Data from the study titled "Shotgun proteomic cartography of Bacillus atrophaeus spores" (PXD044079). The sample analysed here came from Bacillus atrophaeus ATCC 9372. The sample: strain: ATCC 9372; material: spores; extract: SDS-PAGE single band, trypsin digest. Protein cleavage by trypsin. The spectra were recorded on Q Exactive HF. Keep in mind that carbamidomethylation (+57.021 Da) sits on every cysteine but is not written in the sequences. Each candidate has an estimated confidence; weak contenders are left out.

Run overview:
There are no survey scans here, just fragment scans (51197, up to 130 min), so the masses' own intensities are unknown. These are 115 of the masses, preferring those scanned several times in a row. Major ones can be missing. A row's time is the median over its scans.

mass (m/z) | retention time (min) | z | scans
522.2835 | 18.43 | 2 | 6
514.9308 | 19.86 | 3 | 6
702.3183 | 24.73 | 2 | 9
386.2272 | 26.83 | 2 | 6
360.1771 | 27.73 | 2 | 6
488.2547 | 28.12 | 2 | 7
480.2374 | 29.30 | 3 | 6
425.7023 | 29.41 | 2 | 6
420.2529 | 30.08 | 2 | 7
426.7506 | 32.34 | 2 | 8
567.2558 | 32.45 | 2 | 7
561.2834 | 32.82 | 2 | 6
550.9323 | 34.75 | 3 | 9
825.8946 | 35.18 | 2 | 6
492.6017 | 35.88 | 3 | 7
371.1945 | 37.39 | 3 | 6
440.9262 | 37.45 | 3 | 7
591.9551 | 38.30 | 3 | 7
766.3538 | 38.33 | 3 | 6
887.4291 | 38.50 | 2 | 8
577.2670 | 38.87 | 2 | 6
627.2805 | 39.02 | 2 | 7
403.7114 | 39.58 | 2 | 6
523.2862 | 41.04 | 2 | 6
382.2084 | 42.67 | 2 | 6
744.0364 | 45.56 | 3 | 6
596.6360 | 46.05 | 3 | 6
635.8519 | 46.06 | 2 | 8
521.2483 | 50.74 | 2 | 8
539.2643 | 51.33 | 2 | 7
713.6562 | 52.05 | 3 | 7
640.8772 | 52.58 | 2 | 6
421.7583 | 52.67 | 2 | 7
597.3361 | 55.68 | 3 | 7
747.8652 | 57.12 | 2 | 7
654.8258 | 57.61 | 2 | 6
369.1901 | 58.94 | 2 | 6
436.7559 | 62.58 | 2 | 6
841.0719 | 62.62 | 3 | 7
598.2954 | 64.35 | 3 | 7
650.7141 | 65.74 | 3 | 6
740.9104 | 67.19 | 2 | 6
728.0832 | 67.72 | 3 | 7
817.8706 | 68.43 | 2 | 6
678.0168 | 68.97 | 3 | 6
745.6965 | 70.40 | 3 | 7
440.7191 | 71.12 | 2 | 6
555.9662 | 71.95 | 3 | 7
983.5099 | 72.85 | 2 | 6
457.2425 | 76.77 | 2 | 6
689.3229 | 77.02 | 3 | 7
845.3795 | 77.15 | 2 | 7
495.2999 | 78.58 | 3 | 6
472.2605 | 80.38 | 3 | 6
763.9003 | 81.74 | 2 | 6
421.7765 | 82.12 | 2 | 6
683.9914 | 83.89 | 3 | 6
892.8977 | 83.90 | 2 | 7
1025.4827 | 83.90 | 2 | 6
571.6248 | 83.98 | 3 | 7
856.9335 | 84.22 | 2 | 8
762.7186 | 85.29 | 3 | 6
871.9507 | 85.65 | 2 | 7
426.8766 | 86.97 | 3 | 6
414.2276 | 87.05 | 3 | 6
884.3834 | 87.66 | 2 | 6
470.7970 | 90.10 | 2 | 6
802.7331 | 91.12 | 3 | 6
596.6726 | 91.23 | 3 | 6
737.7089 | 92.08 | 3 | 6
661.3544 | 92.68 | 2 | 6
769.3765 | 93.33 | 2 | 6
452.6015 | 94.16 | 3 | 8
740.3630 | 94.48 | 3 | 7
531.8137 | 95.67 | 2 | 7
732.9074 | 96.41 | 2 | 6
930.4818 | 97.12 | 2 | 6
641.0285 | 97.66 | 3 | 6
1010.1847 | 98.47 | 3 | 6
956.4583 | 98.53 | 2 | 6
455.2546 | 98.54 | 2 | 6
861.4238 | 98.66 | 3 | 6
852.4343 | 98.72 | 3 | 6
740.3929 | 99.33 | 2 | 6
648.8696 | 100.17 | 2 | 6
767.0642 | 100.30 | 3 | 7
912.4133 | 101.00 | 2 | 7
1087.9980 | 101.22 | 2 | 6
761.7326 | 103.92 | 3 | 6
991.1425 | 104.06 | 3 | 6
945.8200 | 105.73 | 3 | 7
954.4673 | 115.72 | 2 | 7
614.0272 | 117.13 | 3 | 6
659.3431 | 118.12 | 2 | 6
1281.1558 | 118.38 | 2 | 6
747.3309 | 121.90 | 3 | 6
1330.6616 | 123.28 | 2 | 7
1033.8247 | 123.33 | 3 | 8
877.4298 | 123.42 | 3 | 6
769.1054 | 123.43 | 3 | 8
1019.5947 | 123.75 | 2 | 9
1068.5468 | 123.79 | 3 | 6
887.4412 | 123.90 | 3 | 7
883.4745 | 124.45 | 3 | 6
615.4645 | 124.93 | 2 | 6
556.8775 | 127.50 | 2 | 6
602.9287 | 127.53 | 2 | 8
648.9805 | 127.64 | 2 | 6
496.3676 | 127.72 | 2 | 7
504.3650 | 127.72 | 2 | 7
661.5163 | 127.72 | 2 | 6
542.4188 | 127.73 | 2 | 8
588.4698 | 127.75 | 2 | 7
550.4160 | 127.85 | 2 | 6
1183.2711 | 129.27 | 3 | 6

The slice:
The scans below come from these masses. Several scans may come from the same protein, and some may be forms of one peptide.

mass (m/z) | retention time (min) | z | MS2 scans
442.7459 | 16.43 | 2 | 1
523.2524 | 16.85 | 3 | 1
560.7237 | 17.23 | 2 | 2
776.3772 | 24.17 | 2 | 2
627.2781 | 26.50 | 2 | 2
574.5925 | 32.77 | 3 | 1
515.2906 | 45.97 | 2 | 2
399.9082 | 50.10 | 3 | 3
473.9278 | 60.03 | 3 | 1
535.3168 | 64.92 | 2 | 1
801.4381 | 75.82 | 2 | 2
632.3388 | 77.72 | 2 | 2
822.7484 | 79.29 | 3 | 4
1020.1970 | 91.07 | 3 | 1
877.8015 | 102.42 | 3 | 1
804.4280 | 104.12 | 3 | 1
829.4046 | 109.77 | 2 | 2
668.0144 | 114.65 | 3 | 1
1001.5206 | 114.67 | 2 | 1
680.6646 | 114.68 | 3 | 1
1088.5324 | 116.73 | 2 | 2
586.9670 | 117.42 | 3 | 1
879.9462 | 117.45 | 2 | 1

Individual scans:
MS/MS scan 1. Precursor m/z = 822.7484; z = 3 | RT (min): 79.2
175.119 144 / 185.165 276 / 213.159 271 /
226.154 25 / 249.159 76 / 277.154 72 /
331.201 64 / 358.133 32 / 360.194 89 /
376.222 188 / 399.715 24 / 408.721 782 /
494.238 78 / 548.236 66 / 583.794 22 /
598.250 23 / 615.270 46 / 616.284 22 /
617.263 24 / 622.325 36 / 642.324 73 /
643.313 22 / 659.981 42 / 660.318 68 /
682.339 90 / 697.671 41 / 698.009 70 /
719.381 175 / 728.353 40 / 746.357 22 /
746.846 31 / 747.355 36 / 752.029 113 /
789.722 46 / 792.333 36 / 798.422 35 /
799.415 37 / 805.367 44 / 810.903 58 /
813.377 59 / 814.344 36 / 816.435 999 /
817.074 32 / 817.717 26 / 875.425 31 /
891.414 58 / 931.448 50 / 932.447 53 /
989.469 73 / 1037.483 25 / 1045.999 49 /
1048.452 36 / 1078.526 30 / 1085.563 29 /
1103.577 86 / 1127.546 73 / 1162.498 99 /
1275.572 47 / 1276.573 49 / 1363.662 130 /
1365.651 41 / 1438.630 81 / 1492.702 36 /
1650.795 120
Peptide: VLYLNNEKEPTSFDPPKGFDR
ID confidence: 99%
Labelled peaks: 175.119 [y1], 185.165 [a2], 213.159 [b2], 226.154 [int PK], 249.159 [int LY-CO], 277.154 [int LY], 358.133 [int NNE], 360.194 [y6++], 376.222 [b3], 399.715 [y7-H2O++], 408.721 [y7++], 494.238 [y4], 548.236 [int PTSFD], 622.325 [y5], 642.324 [int PPKGFD], 682.339 [y12++], 697.671 [y18+++], 698.009 [y18+++ iso1], 719.381 [y6], 746.846 [y13++], 752.029 [y19+++], 789.722 [y20+++], 798.422 [y7-H2O], 799.415 [y7-NH3], 810.903 [y14++], 816.435 [y7], 817.074 [precursor-NH3+++], 875.425 [y15++], 932.447 [y16++], 989.469 [y17++], 1037.483 [y18-NH3++], 1045.999 [y18++], 1078.526 [y9], 1085.563 [b9-H2O], 1103.577 [b9], 1127.546 [y19++], 1363.662 [y12], 1492.702 [y13], 1650.795 [b14]

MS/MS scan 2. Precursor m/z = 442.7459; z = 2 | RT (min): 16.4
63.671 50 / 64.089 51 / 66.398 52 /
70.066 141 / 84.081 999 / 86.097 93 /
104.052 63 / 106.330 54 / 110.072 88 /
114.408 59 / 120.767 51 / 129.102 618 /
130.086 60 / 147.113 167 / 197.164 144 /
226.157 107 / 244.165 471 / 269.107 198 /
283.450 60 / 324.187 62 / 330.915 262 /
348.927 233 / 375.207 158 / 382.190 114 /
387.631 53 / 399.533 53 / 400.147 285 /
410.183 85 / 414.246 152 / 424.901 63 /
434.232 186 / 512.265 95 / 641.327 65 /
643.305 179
Peptide: KIMHMPK
ID confidence: 99%
Labelled peaks: 70.066 [imm P], 84.081 [imm K-NH3], 86.097 [imm L/I], 104.052 [imm M], 110.072 [imm H], 129.102 [y1-H2O], 130.086 [y1-NH3], 147.113 [y1], 226.157 [y2-H2O], 244.165 [y2], 375.207 [y3], 382.190 [int IMH], 400.147 [int MHM], 434.232 [precursor-NH3++], 512.265 [y4], 641.327 [b5], 643.305 [y5]

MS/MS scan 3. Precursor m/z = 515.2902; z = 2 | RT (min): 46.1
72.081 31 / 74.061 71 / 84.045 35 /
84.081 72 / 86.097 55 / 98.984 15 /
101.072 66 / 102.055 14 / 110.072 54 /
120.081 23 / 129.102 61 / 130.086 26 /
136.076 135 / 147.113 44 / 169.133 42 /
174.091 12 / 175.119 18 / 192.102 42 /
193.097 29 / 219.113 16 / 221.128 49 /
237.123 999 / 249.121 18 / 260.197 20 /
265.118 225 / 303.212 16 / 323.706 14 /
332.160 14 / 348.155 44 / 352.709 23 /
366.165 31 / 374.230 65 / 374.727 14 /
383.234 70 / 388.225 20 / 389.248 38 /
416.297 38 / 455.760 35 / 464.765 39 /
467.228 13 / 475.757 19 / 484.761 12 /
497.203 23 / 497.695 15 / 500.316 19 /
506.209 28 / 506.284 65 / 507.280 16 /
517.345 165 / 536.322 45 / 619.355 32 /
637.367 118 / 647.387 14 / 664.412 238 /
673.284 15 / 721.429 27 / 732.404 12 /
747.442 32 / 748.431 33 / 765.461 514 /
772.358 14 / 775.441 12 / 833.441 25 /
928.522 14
Peptide: TYTFTIRK
ID confidence: 99%
Labelled peaks: 74.061 [a1], 84.081 [imm K-NH3], 86.097 [imm L/I], 120.081 [imm F], 129.102 [y1-H2O], 130.086 [y1-NH3], 136.076 [imm Y], 147.113 [y1], 221.128 [int TF-CO], 237.123 [a2], 249.121 [int TF], 265.118 [b2], 303.212 [y2], 323.706 [y5-H2O++], 348.155 [b3-H2O], 366.165 [b3], 374.230 [y6-H2O++], 383.234 [y6++], 416.297 [y3], 455.760 [y7-H2O++], 464.765 [y7++], 500.316 [y4-NH3], 506.284 [precursor-H2O++], 517.345 [y4], 647.387 [y5-NH3], 664.412 [y5], 747.442 [y6-H2O], 748.431 [y6-NH3], 765.461 [y6], 928.522 [y7]

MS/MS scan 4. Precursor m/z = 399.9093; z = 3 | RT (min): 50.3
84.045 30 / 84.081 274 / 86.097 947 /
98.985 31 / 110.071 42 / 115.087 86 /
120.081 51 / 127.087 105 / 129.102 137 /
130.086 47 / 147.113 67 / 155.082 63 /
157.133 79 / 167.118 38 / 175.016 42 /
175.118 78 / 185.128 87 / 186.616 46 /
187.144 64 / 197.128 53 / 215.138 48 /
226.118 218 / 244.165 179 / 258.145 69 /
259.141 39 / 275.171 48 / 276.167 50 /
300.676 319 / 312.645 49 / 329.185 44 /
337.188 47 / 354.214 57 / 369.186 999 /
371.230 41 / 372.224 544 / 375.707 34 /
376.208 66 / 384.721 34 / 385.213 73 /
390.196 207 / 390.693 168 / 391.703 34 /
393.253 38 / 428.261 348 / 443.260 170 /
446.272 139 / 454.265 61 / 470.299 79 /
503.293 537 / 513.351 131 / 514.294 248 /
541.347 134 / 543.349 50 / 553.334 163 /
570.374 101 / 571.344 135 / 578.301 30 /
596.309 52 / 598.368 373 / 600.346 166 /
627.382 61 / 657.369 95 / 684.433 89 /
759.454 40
Peptide: KLEVTLAAPQK
ID confidence: 90%
Labelled peaks: 84.045 [imm E-H2O], 84.081 [imm K-NH3], 86.097 [imm L/I], 129.102 [y1-H2O], 130.086 [y1-NH3], 147.113 [y1], 186.616 [y3++], 258.145 [y2-NH3], 275.171 [y2], 354.214 [y3-H2O], 371.230 [b3], 372.224 [y3], 443.260 [y4], 470.299 [b4], 514.294 [y5], 543.349 [a5], 553.334 [b5-H2O], 571.344 [b5], 627.382 [y6], 684.433 [b6]
Probable co-eluting peptide: RLSALGPGGLTR [z=3] - 175.118 [y1], 276.167 [y2], 428.261 [b4], 446.272 [y4], 503.293 [y5], 541.347 [b5], 598.368 [b6], 600.346 [y6], 657.369 [y7]

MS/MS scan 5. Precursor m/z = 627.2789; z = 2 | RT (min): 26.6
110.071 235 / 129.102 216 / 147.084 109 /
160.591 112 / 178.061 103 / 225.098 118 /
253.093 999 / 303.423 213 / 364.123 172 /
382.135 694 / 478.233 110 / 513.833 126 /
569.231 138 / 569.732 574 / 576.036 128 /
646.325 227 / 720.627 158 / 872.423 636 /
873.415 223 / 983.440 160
Peptide: DHEPEPAMAEK
ID confidence: 90%
Labelled peaks: 110.071 [imm H], 129.102 [y1-H2O], 225.098 [a2], 253.093 [b2], 364.123 [b3-H2O], 382.135 [b3], 478.233 [y4], 646.325 [y6], 872.423 [y8], 983.440 [y9-H2O]

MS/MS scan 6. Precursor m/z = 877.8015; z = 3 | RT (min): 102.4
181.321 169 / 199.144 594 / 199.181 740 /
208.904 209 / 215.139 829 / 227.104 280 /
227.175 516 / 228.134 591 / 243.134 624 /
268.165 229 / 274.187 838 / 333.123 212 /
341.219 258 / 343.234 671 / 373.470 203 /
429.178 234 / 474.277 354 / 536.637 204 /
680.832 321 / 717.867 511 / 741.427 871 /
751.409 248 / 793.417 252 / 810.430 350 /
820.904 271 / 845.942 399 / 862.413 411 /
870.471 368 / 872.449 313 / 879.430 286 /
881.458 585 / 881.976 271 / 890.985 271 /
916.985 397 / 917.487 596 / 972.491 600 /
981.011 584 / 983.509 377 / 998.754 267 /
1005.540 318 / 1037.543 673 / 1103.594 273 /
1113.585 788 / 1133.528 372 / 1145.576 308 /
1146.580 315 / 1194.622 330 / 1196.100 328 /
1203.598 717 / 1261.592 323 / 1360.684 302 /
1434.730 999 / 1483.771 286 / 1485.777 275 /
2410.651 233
Peptide: ELYSQTQAILNKEEIEPAVMPVK with an M+1 precursor
ID confidence: 90%
Labelled peaks: 215.139 [a2], 243.134 [b2], 268.165 [int PAV], 341.219 [int ILN], 343.234 [y3], 474.277 [y4], 741.427 [y7], 870.471 [y8], 872.449 [b15-NH3++], 881.976 [y16-H2O++], 890.985 [y16++], 1005.540 [y18++], 1194.622 [y21++], 1483.771 [y13]

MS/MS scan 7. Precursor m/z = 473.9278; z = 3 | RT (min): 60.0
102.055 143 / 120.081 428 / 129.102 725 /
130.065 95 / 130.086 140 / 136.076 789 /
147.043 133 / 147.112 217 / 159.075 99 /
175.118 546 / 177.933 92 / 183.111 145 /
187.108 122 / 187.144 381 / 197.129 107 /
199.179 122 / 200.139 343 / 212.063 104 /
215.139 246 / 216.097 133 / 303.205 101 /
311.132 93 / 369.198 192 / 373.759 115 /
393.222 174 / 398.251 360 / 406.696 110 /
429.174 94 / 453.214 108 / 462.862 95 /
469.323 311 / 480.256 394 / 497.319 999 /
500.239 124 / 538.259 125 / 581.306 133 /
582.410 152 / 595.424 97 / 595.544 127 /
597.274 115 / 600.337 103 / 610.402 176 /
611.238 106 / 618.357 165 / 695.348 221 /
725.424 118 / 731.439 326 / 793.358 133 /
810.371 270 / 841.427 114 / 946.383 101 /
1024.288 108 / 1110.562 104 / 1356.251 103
Peptide: RGAIVIDNTSAFR
ID confidence: 99%
Labelled peaks: 120.081 [imm F], 175.118 [y1], 393.222 [y3], 398.251 [b4], 469.323 [a5], 480.256 [y4], 497.319 [b5], 581.306 [y5], 582.410 [a6], 610.402 [b6], 695.348 [y6], 725.424 [b7], 793.358 [y7-NH3], 810.371 [y7]

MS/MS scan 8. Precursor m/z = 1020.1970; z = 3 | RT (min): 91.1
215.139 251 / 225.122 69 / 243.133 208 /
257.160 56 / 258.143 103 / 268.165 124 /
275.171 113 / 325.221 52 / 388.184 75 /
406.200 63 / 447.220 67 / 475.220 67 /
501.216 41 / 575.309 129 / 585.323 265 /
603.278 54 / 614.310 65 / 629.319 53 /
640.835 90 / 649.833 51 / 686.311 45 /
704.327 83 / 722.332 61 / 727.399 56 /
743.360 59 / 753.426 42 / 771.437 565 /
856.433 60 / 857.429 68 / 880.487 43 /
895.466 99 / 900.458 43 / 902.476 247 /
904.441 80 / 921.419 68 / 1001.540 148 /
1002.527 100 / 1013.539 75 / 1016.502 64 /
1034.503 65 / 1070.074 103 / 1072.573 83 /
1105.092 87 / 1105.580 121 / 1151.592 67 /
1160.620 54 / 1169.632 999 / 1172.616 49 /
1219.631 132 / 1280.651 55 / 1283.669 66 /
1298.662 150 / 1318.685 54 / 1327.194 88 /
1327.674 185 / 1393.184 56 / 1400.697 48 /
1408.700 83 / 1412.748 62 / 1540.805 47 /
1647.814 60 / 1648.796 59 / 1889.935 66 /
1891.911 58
Peptide: ELYSQTQAILNKEEIEPAVMPVKGDQK
ID confidence: 99%
Labelled peaks: 215.139 [a2], 225.122 [b2-H2O], 243.133 [b2], 257.160 [y2-H2O], 258.143 [y2-NH3], 268.165 [int PAV], 275.171 [y2], 325.221 [int PVK], 388.184 [b3-H2O], 406.200 [b3], 447.220 [y4], 475.220 [b4-H2O], 501.216 [int EEIE], 575.309 [y5], 585.323 [y11++], 603.278 [b5-H2O], 640.835 [y12-H2O++], 649.833 [y12++], 704.327 [b6-H2O], 722.332 [b6], 753.426 [y7-H2O], 771.437 [y7], 902.476 [y8], 921.419 [b8], 1001.540 [y9], 1016.502 [b9-H2O], 1034.503 [b9], 1072.573 [y10], 1105.092 [y20++], 1160.620 [y21-NH3++], 1169.632 [y11], 1219.631 [y22++], 1280.651 [y12-H2O], 1283.669 [y23++], 1298.662 [y12], 1318.685 [y24-NH3++], 1327.194 [y24++], 1408.700 [y25++], 1540.805 [y14], 1647.814 [b14], 1889.935 [b16]

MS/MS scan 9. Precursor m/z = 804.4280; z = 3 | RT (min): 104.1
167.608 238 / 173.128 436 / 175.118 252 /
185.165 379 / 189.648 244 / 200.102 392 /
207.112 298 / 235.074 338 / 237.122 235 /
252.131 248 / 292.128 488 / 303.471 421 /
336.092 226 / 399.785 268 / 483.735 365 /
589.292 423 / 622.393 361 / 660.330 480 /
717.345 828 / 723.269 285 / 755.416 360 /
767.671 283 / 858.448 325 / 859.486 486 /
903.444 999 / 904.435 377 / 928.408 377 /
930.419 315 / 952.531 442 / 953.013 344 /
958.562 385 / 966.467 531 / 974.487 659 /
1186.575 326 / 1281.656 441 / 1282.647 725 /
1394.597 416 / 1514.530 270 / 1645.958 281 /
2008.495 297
Peptide: AYGLNKVIVSTYQAVSGAGNEAAK
ID confidence: 90%
Labelled peaks: 207.112 [a2], 292.128 [b3], 589.292 [y6], 660.330 [y7], 717.345 [y8], 859.486 [b8], 903.444 [y10], 958.562 [b9], 974.487 [y11]

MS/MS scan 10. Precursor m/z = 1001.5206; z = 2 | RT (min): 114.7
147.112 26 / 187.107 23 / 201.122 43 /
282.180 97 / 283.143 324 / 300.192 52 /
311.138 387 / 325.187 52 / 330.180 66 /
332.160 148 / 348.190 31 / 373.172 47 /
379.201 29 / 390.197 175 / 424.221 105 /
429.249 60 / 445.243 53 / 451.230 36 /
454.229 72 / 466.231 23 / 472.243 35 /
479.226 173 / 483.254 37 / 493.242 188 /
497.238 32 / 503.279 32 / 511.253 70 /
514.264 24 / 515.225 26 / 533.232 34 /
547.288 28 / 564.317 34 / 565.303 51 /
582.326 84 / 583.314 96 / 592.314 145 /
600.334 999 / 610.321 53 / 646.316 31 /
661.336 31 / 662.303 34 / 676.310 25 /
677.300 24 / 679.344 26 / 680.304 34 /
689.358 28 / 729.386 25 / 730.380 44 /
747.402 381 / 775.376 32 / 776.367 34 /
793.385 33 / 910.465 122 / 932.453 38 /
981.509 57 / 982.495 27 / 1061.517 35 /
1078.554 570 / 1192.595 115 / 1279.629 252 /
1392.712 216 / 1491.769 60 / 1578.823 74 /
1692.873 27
Peptide: YFLSVISNPAYFPINEK
ID confidence: 99%
Labelled peaks: 147.112 [y1], 187.107 [int SV], 201.122 [int LS], 282.180 [int LSV-H2O], 283.143 [a2], 300.192 [int LSV], 311.138 [b2], 325.187 [int PIN], 330.180 [int FLS-H2O], 332.160 [int PAY], 348.190 [int FLS], 373.172 [y3-NH3], 390.197 [y3], 424.221 [b3], 454.229 [int PINE], 479.226 [int PAYF], 493.242 [b4-H2O], 503.279 [y4], 511.253 [b4], 582.326 [y5-H2O], 592.314 [b5-H2O], 600.334 [y5], 610.321 [b5], 729.386 [y6-H2O], 730.380 [y6-NH3], 747.402 [y6], 910.465 [y7], 981.509 [y8], 1078.554 [y9], 1192.595 [y10], 1279.629 [y11], 1392.712 [y12], 1491.769 [y13], 1578.823 [y14]

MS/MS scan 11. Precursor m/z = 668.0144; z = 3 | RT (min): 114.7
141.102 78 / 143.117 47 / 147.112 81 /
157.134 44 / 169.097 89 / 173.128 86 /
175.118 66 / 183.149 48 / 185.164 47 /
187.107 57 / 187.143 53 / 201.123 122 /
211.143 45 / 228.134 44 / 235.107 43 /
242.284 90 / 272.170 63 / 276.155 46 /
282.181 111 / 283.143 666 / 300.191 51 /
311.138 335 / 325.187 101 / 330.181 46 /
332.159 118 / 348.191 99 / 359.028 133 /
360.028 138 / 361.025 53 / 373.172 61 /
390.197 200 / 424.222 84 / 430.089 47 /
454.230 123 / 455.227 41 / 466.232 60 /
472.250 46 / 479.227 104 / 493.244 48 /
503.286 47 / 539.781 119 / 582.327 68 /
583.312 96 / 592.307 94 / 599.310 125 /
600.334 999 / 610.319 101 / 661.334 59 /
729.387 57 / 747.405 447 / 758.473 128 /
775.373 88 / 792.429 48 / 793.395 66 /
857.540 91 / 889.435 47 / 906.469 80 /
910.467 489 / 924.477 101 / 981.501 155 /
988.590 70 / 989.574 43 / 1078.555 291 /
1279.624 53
The same neutral mass as scan 10, in a different charge state and at about the same time. Shared peaks include that scan's y3, y4, y5, y6, y7, y8, y9 and y11.
Peptide: YFLSVISNPAYFPINEK
ID confidence: 99%
Labelled peaks: 141.102 [int PA-CO], 147.112 [y1], 169.097 [int PA], 183.149 [int PI-CO], 187.107 [int SV], 211.143 [int PI], 228.134 [int IN], 235.107 [int AY], 276.155 [y2], 282.181 [int LSV-H2O], 283.143 [a2], 300.191 [int LSV], 311.138 [b2], 325.187 [int PIN], 332.159 [int PAY], 373.172 [y3-NH3], 390.197 [y3], 424.222 [b3], 454.230 [int PINE], 479.227 [int PAYF], 493.244 [b4-H2O], 503.286 [y4], 539.781 [y9++], 582.327 [y5-H2O], 583.312 [y5-NH3], 592.307 [b5-H2O], 600.334 [y5], 610.319 [b5], 729.387 [y6-H2O], 747.405 [y6], 792.429 [b7-H2O], 906.469 [b8-H2O], 910.467 [y7], 924.477 [b8], 981.501 [y8], 1078.555 [y9], 1279.624 [y11]
Probable co-eluting peptide: SLFMVGGIGLTLK [z=2] - 201.123 [b2], 348.191 [b3], 758.473 [y8], 857.540 [y9], 988.590 [y10]

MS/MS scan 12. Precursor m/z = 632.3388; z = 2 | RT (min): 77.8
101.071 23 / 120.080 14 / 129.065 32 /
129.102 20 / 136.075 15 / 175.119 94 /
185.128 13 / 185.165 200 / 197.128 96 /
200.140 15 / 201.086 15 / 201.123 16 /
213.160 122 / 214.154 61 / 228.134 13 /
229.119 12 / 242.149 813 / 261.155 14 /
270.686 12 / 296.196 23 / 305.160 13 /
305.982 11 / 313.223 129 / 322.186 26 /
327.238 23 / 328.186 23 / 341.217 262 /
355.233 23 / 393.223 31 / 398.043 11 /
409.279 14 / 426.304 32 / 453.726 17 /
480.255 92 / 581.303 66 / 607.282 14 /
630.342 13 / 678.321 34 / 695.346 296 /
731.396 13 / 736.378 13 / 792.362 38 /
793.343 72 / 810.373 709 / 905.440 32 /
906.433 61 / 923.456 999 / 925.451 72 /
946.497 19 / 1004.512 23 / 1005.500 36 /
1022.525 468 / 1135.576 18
Against scan 7, the neutral mass is about 156.10 Da lighter. The peaks in common include scan 7's y1, y3, y4, y5, y6 and y7. Moved by the same mass: scan 7's b4 to 242.149 (b3 here), b5 to 341.217 (b4 here).
Peptide: GAIVIDNTSAFR
ID confidence: 99%
Labelled peaks: 101.071 [a2], 120.080 [imm F], 129.065 [b2], 175.119 [y1], 185.128 [int AI], 185.165 [int IV-CO], 201.123 [int ID-CO], 213.160 [int IV], 214.154 [a3], 229.119 [int ID], 242.149 [b3], 305.160 [y2-NH3], 313.223 [a4], 322.186 [y2], 328.186 [int VID], 341.217 [b4], 393.223 [y3], 480.255 [y4], 581.303 [y5], 678.321 [y6-NH3], 695.346 [y6], 792.362 [y7-H2O], 793.343 [y7-NH3], 810.373 [y7], 905.440 [y8-H2O], 906.433 [y8-NH3], 923.456 [y8], 1004.512 [y9-H2O], 1005.500 [y9-NH3], 1022.525 [y9]

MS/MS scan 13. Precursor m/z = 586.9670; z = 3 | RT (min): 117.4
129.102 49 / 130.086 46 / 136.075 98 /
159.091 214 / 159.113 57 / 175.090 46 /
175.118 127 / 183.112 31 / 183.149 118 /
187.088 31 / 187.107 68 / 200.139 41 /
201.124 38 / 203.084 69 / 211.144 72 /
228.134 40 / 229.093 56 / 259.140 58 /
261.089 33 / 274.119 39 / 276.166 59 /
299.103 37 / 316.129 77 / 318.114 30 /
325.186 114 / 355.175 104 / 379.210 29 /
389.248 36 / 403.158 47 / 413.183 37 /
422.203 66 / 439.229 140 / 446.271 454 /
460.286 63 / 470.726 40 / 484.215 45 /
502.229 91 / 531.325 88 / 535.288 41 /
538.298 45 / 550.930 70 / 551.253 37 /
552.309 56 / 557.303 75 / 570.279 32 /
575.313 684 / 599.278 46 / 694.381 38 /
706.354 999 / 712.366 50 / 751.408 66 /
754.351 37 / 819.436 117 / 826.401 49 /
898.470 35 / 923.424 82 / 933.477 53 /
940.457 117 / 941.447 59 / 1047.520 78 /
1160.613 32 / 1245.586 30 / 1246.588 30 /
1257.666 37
Peptide: VSWEPLNNLMEGLTR
ID confidence: 99%
Labelled peaks: 159.091 [imm W], 159.113 [a2], 175.118 [y1], 183.149 [int PL-CO], 187.107 [b2], 200.139 [int LN-CO], 211.144 [int PL], 228.134 [int LN], 229.093 [int NN], 259.140 [y2-NH3], 261.089 [int ME], 274.119 [int SW], 276.166 [y2], 316.129 [int WE], 318.114 [int MEG], 325.186 [int PLN], 355.175 [b3-H2O], 389.248 [y3], 403.158 [int SWE], 413.183 [int WEP], 439.229 [int PLNN], 446.271 [y4], 484.215 [b4-H2O], 502.229 [b4], 552.309 [int PLNNL], 557.303 [y5-H2O], 575.313 [y5], 599.278 [b5], 706.354 [y6], 712.366 [b6], 819.436 [y7], 826.401 [b7], 923.424 [b8-NH3], 933.477 [y8], 940.457 [b8], 1047.520 [y9], 1160.613 [y10], 1257.666 [y11]
Probable co-eluting peptide: AMVPLSEMFGYATALR [z=3] - 203.084 [b2], 460.286 [y4], 531.325 [y5], 694.381 [y6], 751.408 [y7], 898.470 [y8], 1245.586 [y11]

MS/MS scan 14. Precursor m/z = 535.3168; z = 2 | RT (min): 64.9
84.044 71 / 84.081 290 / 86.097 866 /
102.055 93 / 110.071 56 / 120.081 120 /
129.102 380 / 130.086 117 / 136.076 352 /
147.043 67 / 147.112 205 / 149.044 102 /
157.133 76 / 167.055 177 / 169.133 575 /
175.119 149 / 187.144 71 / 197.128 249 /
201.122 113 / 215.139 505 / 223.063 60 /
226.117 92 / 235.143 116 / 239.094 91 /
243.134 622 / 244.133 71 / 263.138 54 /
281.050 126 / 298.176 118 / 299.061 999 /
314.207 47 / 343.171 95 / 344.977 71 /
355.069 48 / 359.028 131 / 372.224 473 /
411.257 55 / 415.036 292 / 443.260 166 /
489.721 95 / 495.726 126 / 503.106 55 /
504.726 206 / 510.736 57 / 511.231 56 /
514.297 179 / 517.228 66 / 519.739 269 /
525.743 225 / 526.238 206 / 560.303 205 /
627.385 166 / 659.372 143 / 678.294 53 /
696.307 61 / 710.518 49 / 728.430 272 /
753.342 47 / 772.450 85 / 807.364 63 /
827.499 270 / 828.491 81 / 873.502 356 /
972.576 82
Relative to scan 4, this peptide measures about 128.09 Da lighter. Shared peaks include scan 4's y1, y3, y4, y5 and y6.
Peptide: LEVTLAAPQK
ID confidence: 99%
Labelled peaks: 84.044 [imm E-H2O], 84.081 [imm K-NH3], 86.097 [imm L/I], 102.055 [imm E], 129.102 [y1-H2O], 130.086 [y1-NH3], 147.112 [y1], 215.139 [a2], 243.134 [b2], 314.207 [a3], 372.224 [y3], 443.260 [y4], 514.297 [y5], 627.385 [y6], 728.430 [y7], 827.499 [y8]

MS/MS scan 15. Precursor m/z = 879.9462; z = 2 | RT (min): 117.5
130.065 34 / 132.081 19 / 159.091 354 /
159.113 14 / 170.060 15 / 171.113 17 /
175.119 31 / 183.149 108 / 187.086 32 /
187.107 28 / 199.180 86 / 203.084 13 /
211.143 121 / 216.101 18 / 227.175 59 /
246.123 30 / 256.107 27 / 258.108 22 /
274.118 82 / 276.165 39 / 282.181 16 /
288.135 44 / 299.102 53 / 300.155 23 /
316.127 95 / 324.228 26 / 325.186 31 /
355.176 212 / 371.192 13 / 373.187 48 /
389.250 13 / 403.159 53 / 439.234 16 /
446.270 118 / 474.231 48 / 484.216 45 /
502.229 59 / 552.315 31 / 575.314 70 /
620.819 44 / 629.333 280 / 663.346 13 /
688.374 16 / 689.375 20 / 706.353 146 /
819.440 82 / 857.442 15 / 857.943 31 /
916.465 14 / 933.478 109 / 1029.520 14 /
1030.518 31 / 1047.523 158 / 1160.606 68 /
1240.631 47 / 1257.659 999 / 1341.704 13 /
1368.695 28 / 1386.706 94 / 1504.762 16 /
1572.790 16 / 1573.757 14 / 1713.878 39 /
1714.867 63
The same neutral mass as scan 13, in a different charge state and at about the same time. Recurring here: that scan's y4, y5, y6, y7, y8, y9, y10 and y11.
Peptide: VSWEPLNNLMEGLTR
ID confidence: 99%
Labelled peaks: 159.091 [imm W], 159.113 [a2], 171.113 [int GL], 175.119 [y1], 183.149 [int PL-CO], 187.107 [b2], 211.143 [int PL], 246.123 [int SW-CO], 256.107 [int SW-H2O], 274.118 [int SW], 276.165 [y2], 288.135 [int WE-CO], 300.155 [int EGL], 316.127 [int WE], 325.186 [int PLN], 355.176 [b3-H2O], 373.187 [b3], 389.250 [y3], 403.159 [int SWE], 446.270 [y4], 474.231 [a4], 484.216 [b4-H2O], 502.229 [b4], 552.315 [int PLNNL], 575.314 [y5], 620.819 [y11-NH3++], 629.333 [y11++], 706.353 [y6], 819.440 [y7], 933.478 [y8], 1029.520 [y9-H2O], 1047.523 [y9], 1160.606 [y10], 1240.631 [y11-NH3], 1257.659 [y11], 1368.695 [y12-H2O], 1386.706 [y12], 1572.790 [y13]

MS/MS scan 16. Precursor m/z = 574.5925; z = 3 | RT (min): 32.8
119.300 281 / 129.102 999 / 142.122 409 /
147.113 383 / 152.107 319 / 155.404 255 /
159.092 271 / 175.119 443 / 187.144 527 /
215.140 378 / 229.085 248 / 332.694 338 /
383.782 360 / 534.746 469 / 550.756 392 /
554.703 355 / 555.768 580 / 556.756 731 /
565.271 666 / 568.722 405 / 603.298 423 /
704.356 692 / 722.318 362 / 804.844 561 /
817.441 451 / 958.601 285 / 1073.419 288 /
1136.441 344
Peptide: LTGWKHDDNMTM(ox)EK
ID confidence: 50%
Runners-up: LTGWKHDDNM(ox)TMEK - 35%
Localization is not certain.
Labelled peaks, taking the likeliest candidate: 129.102 [y1-H2O], 147.113 [y1], 159.092 [imm W], 187.144 [a2], 215.140 [b2], 568.722 [y9++], 804.844 [y13++], 1136.441 [y9]

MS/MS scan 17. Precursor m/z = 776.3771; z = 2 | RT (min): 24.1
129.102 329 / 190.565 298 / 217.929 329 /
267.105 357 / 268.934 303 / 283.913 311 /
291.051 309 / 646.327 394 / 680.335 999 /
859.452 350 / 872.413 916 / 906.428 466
Compared with scan 5, the neutral mass is about 298.20 Da heavier. The peaks in common include that scan's y6 and y8. Moved by the same mass: scan 5's b3 to 680.335 (b6 here).
Peptide: LGKDHEPEPAMAEK
ID confidence: 60%
Labelled peaks: 129.102 [y1-H2O], 646.327 [y6], 680.335 [b6], 872.413 [y8], 906.428 [b8]

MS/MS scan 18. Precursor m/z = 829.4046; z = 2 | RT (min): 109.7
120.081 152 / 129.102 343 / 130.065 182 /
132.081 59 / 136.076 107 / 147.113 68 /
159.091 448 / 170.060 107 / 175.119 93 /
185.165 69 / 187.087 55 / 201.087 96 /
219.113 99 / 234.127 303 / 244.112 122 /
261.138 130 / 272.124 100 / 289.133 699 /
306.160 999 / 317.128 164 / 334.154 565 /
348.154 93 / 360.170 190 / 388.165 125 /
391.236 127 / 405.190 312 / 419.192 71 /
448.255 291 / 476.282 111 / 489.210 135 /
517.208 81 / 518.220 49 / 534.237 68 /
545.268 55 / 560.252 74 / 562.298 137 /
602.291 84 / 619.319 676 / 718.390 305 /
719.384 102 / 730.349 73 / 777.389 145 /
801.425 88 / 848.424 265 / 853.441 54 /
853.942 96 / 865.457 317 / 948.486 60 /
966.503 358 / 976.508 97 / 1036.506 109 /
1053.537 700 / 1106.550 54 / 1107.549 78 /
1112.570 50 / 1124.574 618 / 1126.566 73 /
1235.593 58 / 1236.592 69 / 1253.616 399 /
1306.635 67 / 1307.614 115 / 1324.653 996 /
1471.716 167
Peptide: WFAEASTFVGNGPFK
ID confidence: 99%
Labelled peaks: 120.081 [imm F], 129.102 [y1-H2O], 147.113 [y1], 159.091 [imm W], 201.087 [int AE], 219.113 [int FA], 272.124 [int AEA], 306.160 [a2], 334.154 [b2], 348.154 [int FAE], 391.236 [y3], 405.190 [b3], 419.192 [int FAEA], 448.255 [y4], 534.237 [b4], 545.268 [y5-NH3], 562.298 [y5], 602.291 [y6-NH3], 619.319 [y6], 718.390 [y7], 848.424 [y8-NH3], 865.457 [y8], 948.486 [y9-H2O], 966.503 [y9], 1036.506 [y10-NH3], 1053.537 [y10], 1107.549 [y11-NH3], 1124.574 [y11], 1236.592 [y12-NH3], 1253.616 [y12], 1306.635 [y13-H2O], 1324.653 [y13], 1471.716 [y14]

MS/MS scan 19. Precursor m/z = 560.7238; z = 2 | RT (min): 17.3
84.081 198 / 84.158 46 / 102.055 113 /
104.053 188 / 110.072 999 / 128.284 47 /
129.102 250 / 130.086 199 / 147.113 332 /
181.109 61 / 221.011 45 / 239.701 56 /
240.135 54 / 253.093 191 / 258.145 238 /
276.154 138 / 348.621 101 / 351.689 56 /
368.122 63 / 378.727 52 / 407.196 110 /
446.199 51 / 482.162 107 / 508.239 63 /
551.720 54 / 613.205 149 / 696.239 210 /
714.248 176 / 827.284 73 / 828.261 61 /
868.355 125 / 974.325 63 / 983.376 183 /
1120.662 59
Peptide: HDDNMTMEK
ID confidence: 99%
Labelled peaks: 84.081 [imm K-NH3], 102.055 [imm E], 104.053 [imm M], 110.072 [imm H], 129.102 [y1-H2O], 130.086 [y1-NH3], 147.113 [y1], 253.093 [b2], 258.145 [y2-H2O], 276.154 [y2], 348.621 [b6-H2O++], 368.122 [b3], 407.196 [y3], 482.162 [b4], 508.239 [y4], 551.720 [precursor-H2O++], 613.205 [b5], 696.239 [b6-H2O], 714.248 [b6], 827.284 [b7-H2O], 828.261 [b7-NH3], 868.355 [y7], 974.325 [b8], 983.376 [y8]

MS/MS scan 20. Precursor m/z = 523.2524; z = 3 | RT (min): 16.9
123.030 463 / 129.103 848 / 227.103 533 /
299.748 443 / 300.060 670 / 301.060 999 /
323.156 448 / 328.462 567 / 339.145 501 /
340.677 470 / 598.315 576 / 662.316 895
Peptide: LGKDHEPEPAM(ox)AEK
ID confidence: 60%
Labelled peaks: 129.103 [y1-H2O], 340.677 [b6++], 662.316 [y6]

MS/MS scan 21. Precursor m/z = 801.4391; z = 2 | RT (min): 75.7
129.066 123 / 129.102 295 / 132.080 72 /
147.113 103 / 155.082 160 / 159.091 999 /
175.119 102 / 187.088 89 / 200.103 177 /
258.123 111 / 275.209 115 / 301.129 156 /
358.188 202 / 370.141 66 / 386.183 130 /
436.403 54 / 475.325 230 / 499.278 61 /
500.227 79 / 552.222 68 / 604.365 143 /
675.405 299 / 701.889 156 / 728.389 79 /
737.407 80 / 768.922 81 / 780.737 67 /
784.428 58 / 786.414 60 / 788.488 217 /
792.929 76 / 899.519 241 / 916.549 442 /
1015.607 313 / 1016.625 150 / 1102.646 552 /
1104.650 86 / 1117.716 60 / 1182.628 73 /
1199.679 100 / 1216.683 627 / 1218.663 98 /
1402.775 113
Peptide: GAAWNSVQIAESLKK
ID confidence: 99%
Labelled peaks: 129.066 [b2], 129.102 [y1-H2O], 147.113 [y1], 159.091 [imm W], 200.103 [b3], 258.123 [int AW], 275.209 [y2], 301.129 [int WN], 358.188 [a4], 386.183 [b4], 475.325 [y4], 500.227 [b5], 604.365 [y5], 675.405 [y6], 701.889 [y12++], 728.389 [b14++], 737.407 [y13++], 788.488 [y7], 792.929 [precursor-NH3++], 899.519 [y8-NH3], 916.549 [y8], 1015.607 [y9], 1102.646 [y10], 1216.683 [y11], 1402.775 [y12]

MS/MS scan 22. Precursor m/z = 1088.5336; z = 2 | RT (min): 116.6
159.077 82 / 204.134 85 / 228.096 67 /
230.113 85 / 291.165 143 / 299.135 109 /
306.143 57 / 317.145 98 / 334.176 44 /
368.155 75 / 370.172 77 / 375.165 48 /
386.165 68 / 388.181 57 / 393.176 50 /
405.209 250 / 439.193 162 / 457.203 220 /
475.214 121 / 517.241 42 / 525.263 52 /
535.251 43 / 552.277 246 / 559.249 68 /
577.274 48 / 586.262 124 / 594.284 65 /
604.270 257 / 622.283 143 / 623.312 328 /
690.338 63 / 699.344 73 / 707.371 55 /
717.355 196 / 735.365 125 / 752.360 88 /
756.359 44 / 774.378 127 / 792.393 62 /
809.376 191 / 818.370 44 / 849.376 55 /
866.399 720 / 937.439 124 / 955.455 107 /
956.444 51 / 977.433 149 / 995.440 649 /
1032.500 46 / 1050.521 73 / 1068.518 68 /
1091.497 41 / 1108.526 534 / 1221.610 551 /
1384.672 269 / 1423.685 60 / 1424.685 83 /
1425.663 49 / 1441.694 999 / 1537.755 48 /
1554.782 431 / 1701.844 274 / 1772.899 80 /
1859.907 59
Peptide: TGASSAFLGYLIEGGEAFNSGK
ID confidence: 99%
Labelled peaks: 159.077 [b2], 204.134 [y2], 230.113 [b3], 291.165 [y3], 299.135 [b4-H2O], 306.143 [int SAF], 317.145 [b4], 334.176 [int LGY], 386.165 [b5-H2O], 388.181 [y4-NH3], 393.176 [int SSAF], 405.209 [y4], 457.203 [b6-H2O], 475.214 [b6], 535.251 [y5-NH3], 552.277 [y5], 594.284 [a7], 604.270 [b7-H2O], 622.283 [b7], 623.312 [y6], 707.371 [a8], 717.355 [b8-H2O], 735.365 [b8], 752.360 [y7], 774.378 [b9-H2O], 792.393 [b9], 809.376 [y8], 849.376 [y9-NH3], 866.399 [y9], 937.439 [b10-H2O], 955.455 [b10], 977.433 [y10-H2O], 995.440 [y10], 1050.521 [b11-H2O], 1091.497 [y11-NH3], 1108.526 [y11], 1221.610 [y12], 1384.672 [y13], 1423.685 [y14-H2O], 1424.685 [y14-H2O iso1], 1441.694 [y14], 1537.755 [y15-NH3], 1554.782 [y15], 1701.844 [y16], 1859.907 [y18]

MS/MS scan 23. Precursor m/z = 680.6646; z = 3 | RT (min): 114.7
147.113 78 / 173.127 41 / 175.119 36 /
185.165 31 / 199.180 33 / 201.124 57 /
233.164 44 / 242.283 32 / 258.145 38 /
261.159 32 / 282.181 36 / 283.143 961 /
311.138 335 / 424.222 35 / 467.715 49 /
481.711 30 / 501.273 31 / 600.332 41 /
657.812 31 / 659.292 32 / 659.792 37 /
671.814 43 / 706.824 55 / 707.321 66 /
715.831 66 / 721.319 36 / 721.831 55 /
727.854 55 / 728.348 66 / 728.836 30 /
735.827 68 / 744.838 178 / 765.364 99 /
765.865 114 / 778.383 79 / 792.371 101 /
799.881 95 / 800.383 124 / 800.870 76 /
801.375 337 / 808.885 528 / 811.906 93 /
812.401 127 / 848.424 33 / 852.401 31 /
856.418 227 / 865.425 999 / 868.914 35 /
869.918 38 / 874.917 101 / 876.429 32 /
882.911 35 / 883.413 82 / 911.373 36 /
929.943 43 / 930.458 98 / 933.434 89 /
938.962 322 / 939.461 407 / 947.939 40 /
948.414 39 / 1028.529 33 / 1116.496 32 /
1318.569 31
Against scan 10, the neutral mass is about 37.95 Da heavier. Shared peaks include scan 10's b2, b3 and y1. Moved by the same mass: that scan's y7 to 948.414, y9 to 1116.496.
Peptide: YFLSVISNPAYFPINEK with a calcium ion in place of two protons (+37.947 Da); the site is not settled
ID confidence: 90%
Labelled peaks: 147.113 [y1], 173.127 [int LS-CO], 201.124 [int LS], 233.164 [int FL-CO], 261.159 [int FL], 283.143 [a2], 311.138 [b2], 424.222 [b3], 659.292 [y11++], 659.792 [y11++ iso1], 706.824 [y12-H2O++], 707.321 [y12-NH3++], 715.831 [y12++], 765.364 [y13++], 765.865 [y13++ iso1], 799.881 [y14-H2O++], 800.383 [y14-H2O++ iso1], 808.885 [y14++], 856.418 [y15-H2O++], 865.425 [y15++], 929.943 [y16-H2O++], 930.458 [y16-NH3++], 938.962 [y16++], 939.461 [y16++ iso1], 948.414 [y7], 1116.496 [y9]

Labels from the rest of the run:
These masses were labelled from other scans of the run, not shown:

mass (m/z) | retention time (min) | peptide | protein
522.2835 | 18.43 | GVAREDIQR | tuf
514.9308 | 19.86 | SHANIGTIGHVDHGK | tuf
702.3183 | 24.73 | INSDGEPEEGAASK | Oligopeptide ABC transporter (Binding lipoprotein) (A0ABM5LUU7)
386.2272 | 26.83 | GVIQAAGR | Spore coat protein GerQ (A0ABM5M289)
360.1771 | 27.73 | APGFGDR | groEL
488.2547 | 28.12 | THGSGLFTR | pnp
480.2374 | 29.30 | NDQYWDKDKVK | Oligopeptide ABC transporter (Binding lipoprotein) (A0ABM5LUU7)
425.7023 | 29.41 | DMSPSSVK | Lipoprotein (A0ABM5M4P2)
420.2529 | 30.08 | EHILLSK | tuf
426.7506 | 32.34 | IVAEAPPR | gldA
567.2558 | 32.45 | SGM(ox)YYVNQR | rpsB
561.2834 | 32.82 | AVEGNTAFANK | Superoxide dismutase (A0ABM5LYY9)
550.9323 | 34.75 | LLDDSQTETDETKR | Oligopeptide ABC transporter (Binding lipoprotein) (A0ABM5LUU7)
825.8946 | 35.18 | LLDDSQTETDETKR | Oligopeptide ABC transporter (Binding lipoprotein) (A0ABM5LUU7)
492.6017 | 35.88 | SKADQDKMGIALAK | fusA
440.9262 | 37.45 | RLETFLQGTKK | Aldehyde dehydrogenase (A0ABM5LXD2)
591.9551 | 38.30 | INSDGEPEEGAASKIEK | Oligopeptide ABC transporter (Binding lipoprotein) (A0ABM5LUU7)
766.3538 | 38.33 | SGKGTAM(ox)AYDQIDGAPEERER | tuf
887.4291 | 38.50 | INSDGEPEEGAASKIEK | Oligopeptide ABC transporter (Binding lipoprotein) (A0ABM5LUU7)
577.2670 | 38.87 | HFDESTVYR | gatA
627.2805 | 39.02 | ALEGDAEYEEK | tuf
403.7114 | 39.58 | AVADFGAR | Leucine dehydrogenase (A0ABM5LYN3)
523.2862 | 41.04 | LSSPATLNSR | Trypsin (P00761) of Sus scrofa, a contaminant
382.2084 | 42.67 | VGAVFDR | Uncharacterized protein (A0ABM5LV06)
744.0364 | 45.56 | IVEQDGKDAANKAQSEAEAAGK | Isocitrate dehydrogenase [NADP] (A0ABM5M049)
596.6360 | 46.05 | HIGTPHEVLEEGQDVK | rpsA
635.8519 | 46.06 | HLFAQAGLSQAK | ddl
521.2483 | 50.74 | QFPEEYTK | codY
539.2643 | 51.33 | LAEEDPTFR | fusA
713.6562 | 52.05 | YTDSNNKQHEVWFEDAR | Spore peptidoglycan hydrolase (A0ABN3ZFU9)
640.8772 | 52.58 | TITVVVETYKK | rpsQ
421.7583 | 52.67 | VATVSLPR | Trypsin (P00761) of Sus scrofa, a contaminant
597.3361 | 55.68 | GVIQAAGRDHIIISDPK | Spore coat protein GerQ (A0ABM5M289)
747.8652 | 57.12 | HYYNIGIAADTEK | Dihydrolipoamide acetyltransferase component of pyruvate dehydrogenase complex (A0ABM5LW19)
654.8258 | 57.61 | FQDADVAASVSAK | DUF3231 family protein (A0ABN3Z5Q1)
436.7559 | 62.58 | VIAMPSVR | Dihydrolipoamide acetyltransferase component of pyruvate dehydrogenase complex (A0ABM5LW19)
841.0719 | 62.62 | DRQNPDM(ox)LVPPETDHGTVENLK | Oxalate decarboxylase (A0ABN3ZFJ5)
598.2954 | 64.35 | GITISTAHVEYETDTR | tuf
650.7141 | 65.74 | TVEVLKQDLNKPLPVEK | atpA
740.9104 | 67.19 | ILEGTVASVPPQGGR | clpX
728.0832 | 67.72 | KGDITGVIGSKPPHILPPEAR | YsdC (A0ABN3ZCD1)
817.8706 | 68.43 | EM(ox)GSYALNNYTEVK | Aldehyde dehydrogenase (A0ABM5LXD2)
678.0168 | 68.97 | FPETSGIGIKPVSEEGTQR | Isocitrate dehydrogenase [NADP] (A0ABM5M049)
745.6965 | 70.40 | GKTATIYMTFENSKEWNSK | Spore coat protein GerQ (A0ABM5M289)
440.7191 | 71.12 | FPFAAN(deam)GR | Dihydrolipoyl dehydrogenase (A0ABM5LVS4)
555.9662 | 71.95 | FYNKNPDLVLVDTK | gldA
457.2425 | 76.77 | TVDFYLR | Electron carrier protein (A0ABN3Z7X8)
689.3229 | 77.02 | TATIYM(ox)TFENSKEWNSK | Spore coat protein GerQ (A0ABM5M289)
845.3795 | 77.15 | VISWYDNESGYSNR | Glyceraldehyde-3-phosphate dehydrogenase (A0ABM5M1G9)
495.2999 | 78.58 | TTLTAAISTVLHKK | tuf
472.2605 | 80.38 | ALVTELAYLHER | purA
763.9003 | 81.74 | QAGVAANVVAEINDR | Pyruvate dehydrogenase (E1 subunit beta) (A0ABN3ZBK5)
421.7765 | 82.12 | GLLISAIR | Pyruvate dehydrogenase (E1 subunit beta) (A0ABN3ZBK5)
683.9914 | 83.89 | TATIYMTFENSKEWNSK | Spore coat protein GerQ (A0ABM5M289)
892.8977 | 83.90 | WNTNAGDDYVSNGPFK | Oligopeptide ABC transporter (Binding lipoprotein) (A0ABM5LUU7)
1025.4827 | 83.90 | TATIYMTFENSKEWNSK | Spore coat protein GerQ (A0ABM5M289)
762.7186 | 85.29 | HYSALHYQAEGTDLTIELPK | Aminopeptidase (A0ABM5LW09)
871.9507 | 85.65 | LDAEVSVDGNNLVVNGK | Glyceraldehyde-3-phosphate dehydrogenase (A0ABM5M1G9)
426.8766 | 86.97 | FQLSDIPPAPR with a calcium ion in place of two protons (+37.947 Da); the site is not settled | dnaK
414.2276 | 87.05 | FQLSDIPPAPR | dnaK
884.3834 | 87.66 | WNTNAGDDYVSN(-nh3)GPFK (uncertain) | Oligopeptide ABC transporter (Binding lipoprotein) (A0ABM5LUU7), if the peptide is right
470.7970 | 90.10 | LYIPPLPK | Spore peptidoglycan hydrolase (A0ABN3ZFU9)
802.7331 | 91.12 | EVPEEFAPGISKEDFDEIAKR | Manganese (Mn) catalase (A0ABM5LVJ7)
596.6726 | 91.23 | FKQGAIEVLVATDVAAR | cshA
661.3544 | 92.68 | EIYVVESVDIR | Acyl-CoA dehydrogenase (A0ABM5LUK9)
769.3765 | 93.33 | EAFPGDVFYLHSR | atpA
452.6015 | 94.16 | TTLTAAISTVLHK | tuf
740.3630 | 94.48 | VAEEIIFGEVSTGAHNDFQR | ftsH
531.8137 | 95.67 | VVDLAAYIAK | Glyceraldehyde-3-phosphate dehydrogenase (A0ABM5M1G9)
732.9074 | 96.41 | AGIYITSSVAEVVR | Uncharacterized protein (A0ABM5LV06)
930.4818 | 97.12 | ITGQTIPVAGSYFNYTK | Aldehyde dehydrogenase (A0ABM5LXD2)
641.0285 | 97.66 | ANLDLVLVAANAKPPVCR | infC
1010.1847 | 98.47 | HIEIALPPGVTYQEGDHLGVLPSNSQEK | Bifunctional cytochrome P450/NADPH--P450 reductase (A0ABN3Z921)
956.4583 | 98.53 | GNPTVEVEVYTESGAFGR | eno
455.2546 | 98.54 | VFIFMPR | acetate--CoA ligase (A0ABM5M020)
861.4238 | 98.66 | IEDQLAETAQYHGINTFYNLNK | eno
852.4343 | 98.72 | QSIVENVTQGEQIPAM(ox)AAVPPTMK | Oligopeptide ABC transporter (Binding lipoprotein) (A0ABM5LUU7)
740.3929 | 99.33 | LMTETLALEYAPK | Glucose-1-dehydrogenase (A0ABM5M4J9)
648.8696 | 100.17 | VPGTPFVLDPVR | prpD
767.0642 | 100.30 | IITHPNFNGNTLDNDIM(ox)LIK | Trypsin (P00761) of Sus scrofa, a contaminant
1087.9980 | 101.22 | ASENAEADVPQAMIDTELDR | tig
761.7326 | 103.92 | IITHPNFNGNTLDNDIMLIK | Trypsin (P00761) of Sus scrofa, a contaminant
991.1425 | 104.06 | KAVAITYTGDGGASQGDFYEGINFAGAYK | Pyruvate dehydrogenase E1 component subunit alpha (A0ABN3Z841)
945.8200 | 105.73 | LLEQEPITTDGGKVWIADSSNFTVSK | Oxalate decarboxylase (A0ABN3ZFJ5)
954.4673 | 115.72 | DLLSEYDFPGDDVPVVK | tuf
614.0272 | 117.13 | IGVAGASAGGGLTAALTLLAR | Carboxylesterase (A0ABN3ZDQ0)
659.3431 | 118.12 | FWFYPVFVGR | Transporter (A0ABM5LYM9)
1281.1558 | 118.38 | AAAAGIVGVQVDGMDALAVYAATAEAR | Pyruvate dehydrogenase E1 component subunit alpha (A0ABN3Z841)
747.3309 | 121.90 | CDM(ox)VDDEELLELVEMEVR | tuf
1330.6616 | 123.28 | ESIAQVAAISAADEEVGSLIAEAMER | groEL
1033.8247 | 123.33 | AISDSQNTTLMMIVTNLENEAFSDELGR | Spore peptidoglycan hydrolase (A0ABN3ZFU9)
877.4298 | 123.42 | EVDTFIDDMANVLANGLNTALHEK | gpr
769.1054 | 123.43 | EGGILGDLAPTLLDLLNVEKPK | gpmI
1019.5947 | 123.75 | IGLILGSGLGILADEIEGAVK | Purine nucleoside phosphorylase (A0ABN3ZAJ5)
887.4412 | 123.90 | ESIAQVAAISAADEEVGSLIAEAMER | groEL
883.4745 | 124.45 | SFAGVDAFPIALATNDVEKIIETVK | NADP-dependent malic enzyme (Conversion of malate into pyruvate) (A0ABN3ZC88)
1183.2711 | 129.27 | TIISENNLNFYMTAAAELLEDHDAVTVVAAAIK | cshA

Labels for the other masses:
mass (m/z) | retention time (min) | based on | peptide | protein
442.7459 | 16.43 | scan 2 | KIMHMPK | asd
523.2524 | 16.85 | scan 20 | LGKDHEPEPAM(ox)AEK (uncertain) | Dipeptide ABC transporter (Dipeptide-binding lipoprotein) (A0ABM5LVM4), if the peptide is right
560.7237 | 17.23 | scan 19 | HDDNMTMEK | Dipeptide ABC transporter (Dipeptide-binding lipoprotein) (A0ABM5LVM4)
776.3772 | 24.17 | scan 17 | LGKDHEPEPAMAEK (uncertain) | Dipeptide ABC transporter (Dipeptide-binding lipoprotein) (A0ABM5LVM4), if the peptide is right
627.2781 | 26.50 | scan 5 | DHEPEPAMAEK | Dipeptide ABC transporter (Dipeptide-binding lipoprotein) (A0ABM5LVM4)
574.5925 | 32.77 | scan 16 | LTGWKHDDNMTM(ox)EK (site uncertain) | Dipeptide ABC transporter (Dipeptide-binding lipoprotein) (A0ABM5LVM4)
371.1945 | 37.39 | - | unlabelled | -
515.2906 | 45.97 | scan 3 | TYTFTIRK | Dipeptide ABC transporter (Dipeptide-binding lipoprotein) (A0ABM5LVM4)
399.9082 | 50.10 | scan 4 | KLEVTLAAPQK | Dipeptide ABC transporter (Dipeptide-binding lipoprotein) (A0ABM5LVM4)
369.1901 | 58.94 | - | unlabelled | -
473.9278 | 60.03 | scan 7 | RGAIVIDNTSAFR | asd
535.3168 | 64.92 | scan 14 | LEVTLAAPQK | Dipeptide ABC transporter (Dipeptide-binding lipoprotein) (A0ABM5LVM4)
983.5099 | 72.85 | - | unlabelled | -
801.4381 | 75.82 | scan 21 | GAAWNSVQIAESLKK | asd
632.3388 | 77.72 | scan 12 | GAIVIDNTSAFR | asd
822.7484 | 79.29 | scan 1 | VLYLNNEKEPTSFDPPKGFDR | Dipeptide ABC transporter (Dipeptide-binding lipoprotein) (A0ABM5LVM4)
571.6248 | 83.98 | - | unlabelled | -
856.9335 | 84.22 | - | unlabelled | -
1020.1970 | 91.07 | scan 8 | ELYSQTQAILNKEEIEPAVMPVKGDQK | asd
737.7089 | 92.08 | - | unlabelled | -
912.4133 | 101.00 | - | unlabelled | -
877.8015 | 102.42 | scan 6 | ELYSQTQAILNKEEIEPAVMPVK with an M+1 precursor | asd
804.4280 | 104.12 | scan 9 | AYGLNKVIVSTYQAVSGAGNEAAK | asd
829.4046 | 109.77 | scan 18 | WFAEASTFVGNGPFK | Dipeptide ABC transporter (Dipeptide-binding lipoprotein) (A0ABM5LVM4)
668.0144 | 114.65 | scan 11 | YFLSVISNPAYFPINEK | Dipeptide ABC transporter (Dipeptide-binding lipoprotein) (A0ABM5LVM4)
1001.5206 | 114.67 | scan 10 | YFLSVISNPAYFPINEK | Dipeptide ABC transporter (Dipeptide-binding lipoprotein) (A0ABM5LVM4)
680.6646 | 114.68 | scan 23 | YFLSVISNPAYFPINEK, carrying a calcium ion in place of two protons (+37.947 Da) at an undetermined site | Dipeptide ABC transporter (Dipeptide-binding lipoprotein) (A0ABM5LVM4)
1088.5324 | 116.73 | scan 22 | TGASSAFLGYLIEGGEAFNSGK | Dipeptide ABC transporter (Dipeptide-binding lipoprotein) (A0ABM5LVM4)
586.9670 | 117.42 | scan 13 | VSWEPLNNLMEGLTR | Dipeptide ABC transporter (Dipeptide-binding lipoprotein) (A0ABM5LVM4)
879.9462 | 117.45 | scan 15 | VSWEPLNNLMEGLTR | Dipeptide ABC transporter (Dipeptide-binding lipoprotein) (A0ABM5LVM4)
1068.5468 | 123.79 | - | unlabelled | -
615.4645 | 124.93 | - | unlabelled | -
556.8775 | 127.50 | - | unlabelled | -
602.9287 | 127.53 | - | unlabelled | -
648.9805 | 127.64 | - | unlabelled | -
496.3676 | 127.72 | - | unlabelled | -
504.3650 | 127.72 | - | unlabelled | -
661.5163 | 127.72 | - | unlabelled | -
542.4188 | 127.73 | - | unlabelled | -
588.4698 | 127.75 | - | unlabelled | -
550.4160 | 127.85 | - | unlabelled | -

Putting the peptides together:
- Scans 1, 3, 4, 5, 10, 11, 13, 14, 15, 16, 18, 19, 22 and 23: 11 peptides of Dipeptide ABC transporter (Dipeptide-binding lipoprotein) (BATR1942_04165, A0ABM5LVM4). These scans cover residues 43-78, 82-92, 101-108, 135-156, 171-198 and 206-234 of its 541 residues. Scans 17 and 20 may belong here too.
- Scans 2, 6, 7, 8, 9, 12 and 21: 7 peptides of Aspartate-semialdehyde dehydrogenase (asd, A0ABM5LWQ0). These scans cover residues 89-101, 145-195, 228-234 and 328-342 of its 346 residues.